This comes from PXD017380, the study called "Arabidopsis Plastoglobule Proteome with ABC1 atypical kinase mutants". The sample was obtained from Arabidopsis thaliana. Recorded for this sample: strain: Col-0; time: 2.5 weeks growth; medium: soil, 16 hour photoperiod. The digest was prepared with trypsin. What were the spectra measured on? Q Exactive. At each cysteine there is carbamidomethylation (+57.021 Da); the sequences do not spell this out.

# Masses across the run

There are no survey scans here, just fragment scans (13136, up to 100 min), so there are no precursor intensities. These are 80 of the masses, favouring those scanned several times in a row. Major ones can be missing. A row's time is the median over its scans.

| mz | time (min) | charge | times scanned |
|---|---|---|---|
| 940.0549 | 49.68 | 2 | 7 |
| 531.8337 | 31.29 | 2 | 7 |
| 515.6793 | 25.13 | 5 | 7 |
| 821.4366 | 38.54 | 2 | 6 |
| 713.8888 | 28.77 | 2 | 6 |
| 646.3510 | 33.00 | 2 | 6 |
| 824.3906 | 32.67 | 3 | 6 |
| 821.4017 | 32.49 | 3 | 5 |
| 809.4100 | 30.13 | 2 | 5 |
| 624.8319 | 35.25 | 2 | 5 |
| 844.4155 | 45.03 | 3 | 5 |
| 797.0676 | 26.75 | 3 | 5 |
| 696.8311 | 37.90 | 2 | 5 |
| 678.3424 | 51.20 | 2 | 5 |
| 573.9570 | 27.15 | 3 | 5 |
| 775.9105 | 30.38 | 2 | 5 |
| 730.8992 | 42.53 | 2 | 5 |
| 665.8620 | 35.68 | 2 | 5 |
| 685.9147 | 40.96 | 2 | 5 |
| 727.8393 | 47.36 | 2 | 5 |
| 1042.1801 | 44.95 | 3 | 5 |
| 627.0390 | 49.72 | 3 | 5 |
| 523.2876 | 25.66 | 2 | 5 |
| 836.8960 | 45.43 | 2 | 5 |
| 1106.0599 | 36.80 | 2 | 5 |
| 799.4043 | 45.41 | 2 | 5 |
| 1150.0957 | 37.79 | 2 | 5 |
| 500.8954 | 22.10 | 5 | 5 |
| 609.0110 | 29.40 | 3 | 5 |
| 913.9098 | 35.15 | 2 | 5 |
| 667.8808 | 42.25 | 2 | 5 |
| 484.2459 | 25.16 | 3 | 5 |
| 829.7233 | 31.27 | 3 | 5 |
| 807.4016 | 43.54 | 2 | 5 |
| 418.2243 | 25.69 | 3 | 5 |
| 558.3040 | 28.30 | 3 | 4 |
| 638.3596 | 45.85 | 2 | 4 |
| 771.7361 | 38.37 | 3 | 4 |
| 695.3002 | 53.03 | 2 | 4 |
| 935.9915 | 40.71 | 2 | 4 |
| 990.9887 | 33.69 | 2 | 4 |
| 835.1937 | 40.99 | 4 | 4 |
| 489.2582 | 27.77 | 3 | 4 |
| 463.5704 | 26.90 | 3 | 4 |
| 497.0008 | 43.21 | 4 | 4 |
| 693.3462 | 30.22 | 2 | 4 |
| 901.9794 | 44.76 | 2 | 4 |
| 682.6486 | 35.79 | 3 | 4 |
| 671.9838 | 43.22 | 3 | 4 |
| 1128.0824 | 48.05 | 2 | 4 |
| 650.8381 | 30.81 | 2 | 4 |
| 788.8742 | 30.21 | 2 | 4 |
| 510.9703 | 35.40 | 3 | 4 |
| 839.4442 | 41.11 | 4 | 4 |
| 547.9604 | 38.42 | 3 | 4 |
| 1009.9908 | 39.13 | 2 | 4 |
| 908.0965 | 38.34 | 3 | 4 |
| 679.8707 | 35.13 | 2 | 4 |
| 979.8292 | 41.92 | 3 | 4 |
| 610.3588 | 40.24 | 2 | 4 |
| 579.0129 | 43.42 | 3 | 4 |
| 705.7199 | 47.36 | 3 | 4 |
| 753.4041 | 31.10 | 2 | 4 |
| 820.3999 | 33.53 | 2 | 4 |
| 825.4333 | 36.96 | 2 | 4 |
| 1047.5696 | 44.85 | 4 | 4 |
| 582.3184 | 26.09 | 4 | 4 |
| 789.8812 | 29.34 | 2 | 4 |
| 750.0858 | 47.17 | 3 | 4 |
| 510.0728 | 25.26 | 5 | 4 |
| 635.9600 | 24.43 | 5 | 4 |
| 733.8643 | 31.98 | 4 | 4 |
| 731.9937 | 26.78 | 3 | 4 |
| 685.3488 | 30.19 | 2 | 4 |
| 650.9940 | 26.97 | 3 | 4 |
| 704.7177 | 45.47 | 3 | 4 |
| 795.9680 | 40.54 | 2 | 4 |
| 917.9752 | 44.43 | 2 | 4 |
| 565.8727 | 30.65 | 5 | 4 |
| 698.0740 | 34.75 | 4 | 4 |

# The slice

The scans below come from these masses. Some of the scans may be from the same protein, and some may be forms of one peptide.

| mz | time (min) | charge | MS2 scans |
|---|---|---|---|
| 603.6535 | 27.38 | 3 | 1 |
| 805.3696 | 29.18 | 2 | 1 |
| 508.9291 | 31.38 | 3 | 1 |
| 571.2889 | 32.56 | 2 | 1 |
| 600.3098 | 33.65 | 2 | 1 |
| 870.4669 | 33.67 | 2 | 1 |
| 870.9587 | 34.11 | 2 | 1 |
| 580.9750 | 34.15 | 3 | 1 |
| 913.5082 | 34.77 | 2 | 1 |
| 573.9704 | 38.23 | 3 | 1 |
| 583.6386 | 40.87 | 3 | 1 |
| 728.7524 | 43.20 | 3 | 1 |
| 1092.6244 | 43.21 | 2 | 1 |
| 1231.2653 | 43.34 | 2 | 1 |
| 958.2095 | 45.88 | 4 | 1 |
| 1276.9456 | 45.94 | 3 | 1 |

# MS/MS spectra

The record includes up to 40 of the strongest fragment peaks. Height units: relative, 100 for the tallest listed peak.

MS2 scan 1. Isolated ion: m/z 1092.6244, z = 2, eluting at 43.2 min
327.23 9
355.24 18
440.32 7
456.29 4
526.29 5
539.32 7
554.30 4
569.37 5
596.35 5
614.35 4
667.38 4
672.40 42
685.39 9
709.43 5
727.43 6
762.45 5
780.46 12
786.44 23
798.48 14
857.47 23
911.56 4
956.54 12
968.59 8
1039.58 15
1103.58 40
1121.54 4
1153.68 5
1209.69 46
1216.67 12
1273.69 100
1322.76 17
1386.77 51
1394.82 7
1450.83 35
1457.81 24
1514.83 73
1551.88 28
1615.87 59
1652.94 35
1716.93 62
Peak annotations:
y6: 672.40
y7 +N: 786.44
y8 +A: 857.47
y9 +V: 956.54
y10 +M(ox): 1103.58
y11 +I: 1216.67
y12 +G: 1273.69
y13 +L: 1386.77
y14 +A: 1457.81
y15 +G: 1514.83
y16 +T: 1615.87
y17 +T: 1716.93
b6: 569.37
b8 +TG: 727.43
b9 +A: 798.48
b10 +L: 911.56
b11 +G: 968.59
y4-H2O: 456.29
y10-CH4SO: 1039.58
y12-CH4SO: 1209.69
y15-CH4SO: 1450.83
y16-CH4SO: 1551.88
y17-CH4SO: 1652.94
b8-H2O: 709.43
b9-H2O: 780.46
int PTDLV: 526.29
Candidate: ILAGLTTGALGIM(ox)VANPTDLVK
Confidence in the match: 0.99

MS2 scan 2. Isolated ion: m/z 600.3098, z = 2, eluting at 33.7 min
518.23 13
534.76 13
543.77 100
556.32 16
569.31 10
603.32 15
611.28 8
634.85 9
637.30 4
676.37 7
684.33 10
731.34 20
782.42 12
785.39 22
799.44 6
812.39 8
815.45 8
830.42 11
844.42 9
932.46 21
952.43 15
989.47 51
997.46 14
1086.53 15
Peak annotations:
y5: 569.31
y6 +D: 684.33
y7 +T: 785.39
y8 +F: 932.46
y9 +G: 989.47
y10 +P: 1086.53
y10++: 543.77
b8: 844.42
y10-H2O++: 534.76
int PGFTD: 518.23
Candidate: IPGFTDNVVTH
Confidence in the match: 0.99

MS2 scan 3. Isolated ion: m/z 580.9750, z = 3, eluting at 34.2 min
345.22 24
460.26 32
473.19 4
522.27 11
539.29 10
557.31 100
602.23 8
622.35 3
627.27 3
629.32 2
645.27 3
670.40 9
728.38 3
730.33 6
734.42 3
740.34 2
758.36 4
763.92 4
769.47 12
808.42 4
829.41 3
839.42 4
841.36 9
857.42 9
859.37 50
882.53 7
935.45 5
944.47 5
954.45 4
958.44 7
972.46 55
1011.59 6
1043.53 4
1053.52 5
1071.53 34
Peak annotations:
y3 +GIR: 345.22
y4 +N(deam): 460.26
y5 +P: 557.31
y6 +L: 670.40
y7 +V: 769.47
y8 +I: 882.53
y9 +E: 1011.59
y13++: 763.92
b4: 473.19
b5 +E: 602.23
b6 +K: 730.33
b7 +E: 859.37
b8 +I: 972.46
b9 +V: 1071.53
b7-H2O: 841.36
b8-H2O: 954.45
b9-H2O: 1053.52
a8: 944.47
a9: 1043.53
Candidate: DVEEEKEIVLPN(deam)GIR
Confidence in the match: 0.98

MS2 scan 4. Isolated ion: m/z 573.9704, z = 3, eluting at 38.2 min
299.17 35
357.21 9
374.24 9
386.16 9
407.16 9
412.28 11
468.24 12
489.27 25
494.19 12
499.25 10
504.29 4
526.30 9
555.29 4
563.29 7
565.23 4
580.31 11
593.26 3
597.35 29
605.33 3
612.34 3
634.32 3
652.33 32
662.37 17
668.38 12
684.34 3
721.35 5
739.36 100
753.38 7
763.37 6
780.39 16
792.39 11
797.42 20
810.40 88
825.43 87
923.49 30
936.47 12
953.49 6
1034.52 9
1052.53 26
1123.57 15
Peak annotations:
y3 +QVK: 374.24
y4 +D: 489.27
y5 +Y: 652.33
y6 +S: 739.36
y7 +A: 810.40
y8 +L: 923.49
y9 +E: 1052.53
y10 +A: 1123.57
b3 +NAI: 299.17
b5 +IN: 526.30
b7 +AA: 668.38
b8 +E: 797.42
y5-H2O: 634.32
y6-H2O: 721.35
y7-H2O: 792.39
y9-H2O: 1034.52
b6-NH3: 580.31
b8-NH3: 780.39
int YDQ: 407.16
int SYDQ: 494.19
Candidate: NAIINAAELASYDQVK
Confidence in the match: 0.99

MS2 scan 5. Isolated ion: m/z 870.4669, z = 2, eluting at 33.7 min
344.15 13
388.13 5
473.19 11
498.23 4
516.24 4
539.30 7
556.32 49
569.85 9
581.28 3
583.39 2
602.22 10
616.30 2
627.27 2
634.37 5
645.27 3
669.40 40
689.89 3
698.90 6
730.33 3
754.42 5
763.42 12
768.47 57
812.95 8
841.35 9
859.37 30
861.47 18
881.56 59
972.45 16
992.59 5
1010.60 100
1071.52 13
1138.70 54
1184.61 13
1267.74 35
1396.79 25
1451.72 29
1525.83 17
Against scan 3, the neutral mass is about 0.98 Da lighter. Shared peaks include scan 3's b4, b6, b7, b8 and b9. Moved by the same mass: that scan's y5 to 556.32, y6 to 669.40, y7 to 768.47, y8 to 881.56, y9 to 1010.60.
Peak annotations:
y5: 556.32
y6 +L: 669.40
y7 +V: 768.47
y8 +I: 881.56
y9 +E: 1010.60
y10 +K: 1138.70
y10++: 569.85
y11 +E: 1267.74
y11++: 634.37
y12 +E: 1396.79
y12++: 698.90
y13 +E: 1525.83
y13++: 763.42
y14++ +V: 812.95
b3 +DVE: 344.15
b4 +E: 473.19
b6 +EK: 730.33
b7 +E: 859.37
b8 +I: 972.45
b9 +V: 1071.52
b10 +L: 1184.61
y5-NH3: 539.30
y9-H2O: 992.59
y12-H2O++: 689.89
y13-H2O++: 754.42
b7-H2O: 841.35
int EEE: 388.13
Candidate: DVEEEKEIVLPNGIR
Confidence in the match: 0.99

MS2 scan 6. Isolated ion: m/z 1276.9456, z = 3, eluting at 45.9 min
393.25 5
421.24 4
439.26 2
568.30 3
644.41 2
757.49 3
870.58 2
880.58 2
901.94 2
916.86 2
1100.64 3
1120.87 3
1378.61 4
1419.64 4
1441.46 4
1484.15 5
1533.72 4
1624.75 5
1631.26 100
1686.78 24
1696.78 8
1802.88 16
Peak annotations:
y5: 644.41
y6 +I: 757.49
y7 +L: 870.58
y9 +DD: 1100.64
y15: 1802.88
y15++: 901.94
y29++: 1631.26
b4: 439.26
b5 +E: 568.30
y30-H2O++: 1686.78
Candidate: EPVIEPVVEDVEDSTDSSVGEEEEEDDLIKEIVR
Confidence in the match: 0.60
Close rivals: anything else, 0.40

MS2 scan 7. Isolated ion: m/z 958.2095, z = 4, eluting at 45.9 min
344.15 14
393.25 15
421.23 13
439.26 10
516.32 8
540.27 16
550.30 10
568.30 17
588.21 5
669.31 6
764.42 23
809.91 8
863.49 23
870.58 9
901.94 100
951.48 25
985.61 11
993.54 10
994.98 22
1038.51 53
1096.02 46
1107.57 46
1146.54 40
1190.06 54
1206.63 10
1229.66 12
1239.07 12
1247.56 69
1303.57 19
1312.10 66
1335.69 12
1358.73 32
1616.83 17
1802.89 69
Peak annotations:
y4: 516.32
y7 +LIK: 870.58
y8 +D: 985.61
y11 +EED: 1358.73
y13 +EE: 1616.83
y15 +GE: 1802.89
y15++: 901.94
y16++ +V: 951.48
y17++ +S: 994.98
y18++ +S: 1038.51
y19++ +D: 1096.02
y20++ +T: 1146.54
y21++ +S: 1190.06
y22++ +D: 1247.56
y23++ +E: 1312.10
b4: 439.26
b5 +E: 568.30
b7 +PV: 764.42
b8 +V: 863.49
b10 +ED: 1107.57
b11 +V: 1206.63
b12 +E: 1335.69
y22-NH3++: 1239.07
y23-NH3++: 1303.57
b5-H2O: 550.30
Candidate: EPVIEPVVEDVEDSTDSSVGEEEEEDDLIKEIVR isolated at M+1
Confidence in the match: 0.90
Close rivals: PEVIEPVVEDVEDSTDSSVGEEEEEDDLIKEIVR isolated at M+1, 0.05
Two adjacent residues could be the other way round.

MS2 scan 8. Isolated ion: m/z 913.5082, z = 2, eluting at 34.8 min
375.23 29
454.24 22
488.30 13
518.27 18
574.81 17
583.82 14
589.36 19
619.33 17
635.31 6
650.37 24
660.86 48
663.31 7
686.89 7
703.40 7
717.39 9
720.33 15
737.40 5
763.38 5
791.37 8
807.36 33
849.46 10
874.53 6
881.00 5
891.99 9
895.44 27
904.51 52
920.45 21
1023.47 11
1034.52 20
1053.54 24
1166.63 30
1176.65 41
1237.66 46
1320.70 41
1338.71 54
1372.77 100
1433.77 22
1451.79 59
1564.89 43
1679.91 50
Peak annotations:
y3 +LDK: 375.23
y5 +TI: 589.36
y8 +TLA: 874.53
y11 +SNT: 1176.65
y13 +PV: 1372.77
y13++: 686.89
y17++: 849.46
b5: 454.24
b7 +PV: 650.37
b8 +S: 737.40
b11 +NTT: 1053.54
b12 +L: 1166.63
b12++: 583.82
b13 +A: 1237.66
b13++: 619.33
b14 +T: 1338.71
b15 +I: 1451.79
b16 +L: 1564.89
b17 +D: 1679.91
b11-H2O++: 518.27
b12-H2O++: 574.81
b14-H2O: 1320.70
b14-H2O++: 660.86
b15-H2O: 1433.77
b15-H2O++: 717.39
precursor-H2O++: 904.51
Candidate: KGGPNPVSNTTLATILDK
Confidence in the match: 0.99

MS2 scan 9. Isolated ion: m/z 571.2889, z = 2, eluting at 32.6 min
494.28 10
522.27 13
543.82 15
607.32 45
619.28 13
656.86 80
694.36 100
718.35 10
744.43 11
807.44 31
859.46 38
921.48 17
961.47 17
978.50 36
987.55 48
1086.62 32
Peak annotations:
y5: 607.32
y6 +S: 694.36
y7 +L: 807.44
y8 +N: 921.48
y9 +G: 978.50
y9-NH3: 961.47
Candidate: YGNLSGFVER
Confidence in the match: 0.99

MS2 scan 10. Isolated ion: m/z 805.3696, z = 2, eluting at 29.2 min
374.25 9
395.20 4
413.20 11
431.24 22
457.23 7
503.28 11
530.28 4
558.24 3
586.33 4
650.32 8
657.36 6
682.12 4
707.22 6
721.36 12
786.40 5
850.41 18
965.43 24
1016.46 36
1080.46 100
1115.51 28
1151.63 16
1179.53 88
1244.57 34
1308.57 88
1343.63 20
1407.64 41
Peak annotations:
y3 +LNK: 374.25
y4 +E: 503.28
y5 +M(ox): 650.32
y6 +A: 721.36
y7 +E: 850.41
y8 +D: 965.43
y9 +D: 1080.46
y10 +V: 1179.53
y11 +E: 1308.57
y12 +V: 1407.64
b5: 530.28
y6-CH4SO: 657.36
y7-CH4SO: 786.40
y9-CH4SO: 1016.46
y11-CH4SO: 1244.57
y12-CH4SO: 1343.63
b4-H2O: 413.20
Candidate: TTVEVDDEAM(ox)ELNK
Confidence in the match: 0.99

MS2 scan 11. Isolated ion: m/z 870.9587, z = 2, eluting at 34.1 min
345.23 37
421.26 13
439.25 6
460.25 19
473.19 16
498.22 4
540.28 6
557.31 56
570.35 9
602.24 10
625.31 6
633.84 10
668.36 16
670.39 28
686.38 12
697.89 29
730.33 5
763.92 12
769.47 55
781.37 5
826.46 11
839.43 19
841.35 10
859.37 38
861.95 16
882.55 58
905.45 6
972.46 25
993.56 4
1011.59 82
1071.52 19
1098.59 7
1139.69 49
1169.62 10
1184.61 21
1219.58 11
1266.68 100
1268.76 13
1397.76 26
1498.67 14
The same neutral mass as scan 3, in a different charge state and at about the same time. Recurring here: that scan's b9, y4, y5, y6, y7, y8, y9 and y13++.
Peak annotations:
y3 +GIR: 345.23
y4 +N(deam): 460.25
y5 +P: 557.31
y6 +L: 670.39
y7 +V: 769.47
y8 +I: 882.55
y9 +E: 1011.59
y10 +K: 1139.69
y10++: 570.35
y12 +EE: 1397.76
y13++ +E: 763.92
b4: 473.19
b5 +E: 602.24
b6 +K: 730.33
b7 +E: 859.37
b8 +I: 972.46
b9 +V: 1071.52
b10 +L: 1184.61
y5-NH3: 540.28
y9-H2O: 993.56
b7-H2O: 841.35
precursor-H2O++: 861.95
Candidate: DVEEEKEIVLPN(deam)GIR
Confidence in the match: 0.98

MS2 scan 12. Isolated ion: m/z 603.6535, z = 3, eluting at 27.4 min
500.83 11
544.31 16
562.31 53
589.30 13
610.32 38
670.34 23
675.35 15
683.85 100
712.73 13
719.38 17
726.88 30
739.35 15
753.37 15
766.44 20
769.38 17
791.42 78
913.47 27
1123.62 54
Peak annotations:
y7: 913.47
y9 +PI: 1123.62
y9++: 562.31
y11++ +SE: 670.34
y12++ +L: 726.88
y13++ +E: 791.42
Candidate: NLELSEPIKQH(ox)VEEK
Confidence in the match: 0.20
Close rivals: NLELSEP(ox)IKQHVEEK, 0.10; anything else, 0.70
Too few site-determining ions to place the modification firmly.

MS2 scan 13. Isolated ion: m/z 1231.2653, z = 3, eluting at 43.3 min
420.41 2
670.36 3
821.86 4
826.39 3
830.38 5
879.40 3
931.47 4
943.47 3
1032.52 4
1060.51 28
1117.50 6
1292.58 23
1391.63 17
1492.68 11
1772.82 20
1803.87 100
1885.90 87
Peak annotations:
y11: 1292.58
y12 +V: 1391.63
y13 +T: 1492.68
y16 +PLT: 1803.87
b6: 670.36
b8 +NF: 931.47
b9 +E: 1060.51
b15++: 830.38
b16 +L: 1772.82
b17 +L: 1885.90
b17++: 943.47
b15-NH3++: 821.86
a9: 1032.52
Candidate: LRDEGVNFEPDNGSELLPLTTVEVDDEAMELNK isolated at M+3
Confidence in the match: 0.90

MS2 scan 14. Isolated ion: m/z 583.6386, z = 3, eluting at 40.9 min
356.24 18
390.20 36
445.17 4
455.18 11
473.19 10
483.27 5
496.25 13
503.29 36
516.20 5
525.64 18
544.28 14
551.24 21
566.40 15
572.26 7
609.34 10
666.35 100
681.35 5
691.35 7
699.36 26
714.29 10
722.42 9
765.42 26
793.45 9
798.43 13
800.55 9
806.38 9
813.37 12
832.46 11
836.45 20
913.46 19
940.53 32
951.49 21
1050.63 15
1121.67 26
Peak annotations:
y3 +DQK: 390.20
y4 +I: 503.29
y5 +Y: 666.35
y6 +V: 765.42
y7 +A: 836.45
y8 +D: 951.49
b6: 699.36
b7 +V: 798.43
b8 +D: 913.46
b6-H2O: 681.35
int ELDD: 473.19
Candidate: LLELDDVDAVYIDQK
Confidence in the match: 0.99

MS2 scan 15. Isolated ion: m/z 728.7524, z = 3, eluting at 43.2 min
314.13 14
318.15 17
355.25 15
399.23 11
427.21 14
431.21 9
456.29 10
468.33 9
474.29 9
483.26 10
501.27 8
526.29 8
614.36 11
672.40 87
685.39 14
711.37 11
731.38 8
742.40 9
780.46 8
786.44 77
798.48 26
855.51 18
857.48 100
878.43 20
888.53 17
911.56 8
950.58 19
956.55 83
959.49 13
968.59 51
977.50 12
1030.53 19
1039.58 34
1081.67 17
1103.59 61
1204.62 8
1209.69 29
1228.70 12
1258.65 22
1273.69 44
Same neutral mass as scan 1, at another charge and at about the same time. Shared peaks include scan 1's b10, b11, y6, y7, y8, y9, y10 and y12.
Peak annotations:
y4: 474.29
y6 +PT: 672.40
y7 +N: 786.44
y8 +A: 857.48
y9 +V: 956.55
y10 +M(ox): 1103.59
y12 +GI: 1273.69
b9: 798.48
b10 +L: 911.56
b11 +G: 968.59
b12 +I: 1081.67
b13 +M(ox): 1228.70
y10-CH4SO: 1039.58
y12-CH4SO: 1209.69
b9-H2O: 780.46
int PTD: 314.13
int PTDLV: 526.29
Candidate: ILAGLTTGALGIM(ox)VANPTDLVK
Confidence in the match: 0.90
Probable co-eluting peptide: VVDLADIVANNWK (2+, m/z 728.90): y6 731.38, y8 959.49, y9 1030.53, y11 1258.65

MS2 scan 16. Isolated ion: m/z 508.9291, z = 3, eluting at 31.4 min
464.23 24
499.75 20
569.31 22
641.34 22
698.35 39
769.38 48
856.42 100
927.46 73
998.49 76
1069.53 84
Peak annotations:
y5: 569.31
y6 +E: 698.35
y7 +A: 769.38
y8 +S: 856.42
y9 +A: 927.46
y9++: 464.23
y10 +A: 998.49
y10++: 499.75
y11 +A: 1069.53
Candidate: DLNLAAASAEEVGHK
Confidence in the match: 0.99

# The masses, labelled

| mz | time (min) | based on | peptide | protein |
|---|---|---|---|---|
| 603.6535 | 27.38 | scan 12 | NLELSEPIKQH(ox)VEEK (only a guess) | Similarity to ribosomal protein 30S subunit (Q9FLV3), if the peptide is right |
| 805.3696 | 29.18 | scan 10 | TTVEVDDEAM(ox)ELNK | At2g25830 |
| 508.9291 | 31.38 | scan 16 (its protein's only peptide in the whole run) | DLNLAAASAEEVGHK | At4g20930 (rests on one peptide) |
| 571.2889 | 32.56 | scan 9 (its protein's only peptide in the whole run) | YGNLSGFVER | Transmembrane protein (F4JS93) (rests on one peptide) |
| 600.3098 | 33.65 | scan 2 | IPGFTDNVVTH | PUMP1 |
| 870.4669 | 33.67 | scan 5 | DVEEEKEIVLPNGIR | FKBP17-2 |
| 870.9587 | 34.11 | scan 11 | DVEEEKEIVLPN(deam)GIR | FKBP17-2 |
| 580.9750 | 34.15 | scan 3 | DVEEEKEIVLPN(deam)GIR | FKBP17-2 |
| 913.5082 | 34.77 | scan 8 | KGGPNPVSNTTLATILDK | At2g25830 |
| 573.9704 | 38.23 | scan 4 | NAIINAAELASYDQVK | PUMP1 |
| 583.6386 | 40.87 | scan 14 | LLELDDVDAVYIDQK | At2g25830 |
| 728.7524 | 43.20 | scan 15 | ILAGLTTGALGIM(ox)VANPTDLVK | PUMP1 |
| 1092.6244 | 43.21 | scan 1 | ILAGLTTGALGIM(ox)VANPTDLVK | PUMP1 |
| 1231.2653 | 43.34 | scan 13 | LRDEGVNFEPDNGSELLPLTTVEVDDEAMELNK isolated at M+3 | At2g25830 |
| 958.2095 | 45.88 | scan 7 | EPVIEPVVEDVEDSTDSSVGEEEEEDDLIKEIVR isolated at M+1 | Similarity to ribosomal protein 30S subunit (Q9FLV3) |
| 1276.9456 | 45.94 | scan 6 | EPVIEPVVEDVEDSTDSSVGEEEEEDDLIKEIVR (uncertain) | Similarity to ribosomal protein 30S subunit (Q9FLV3), if the peptide is right |

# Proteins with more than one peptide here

- Scans 1, 2, 4 and 15: 3 peptides of Mitochondrial uncoupling protein 1 (PUMP1, O81845). These scans cover residues 118-139, 186-201 and 207-217 of its 306 residues.
- Scans 8, 10, 13 and 14: 4 peptides of Probable transcriptional regulatory protein At2g25830 (At2g25830, O82314). These scans cover residues 119-136, 279-311 and 317-331 of its 331 residues.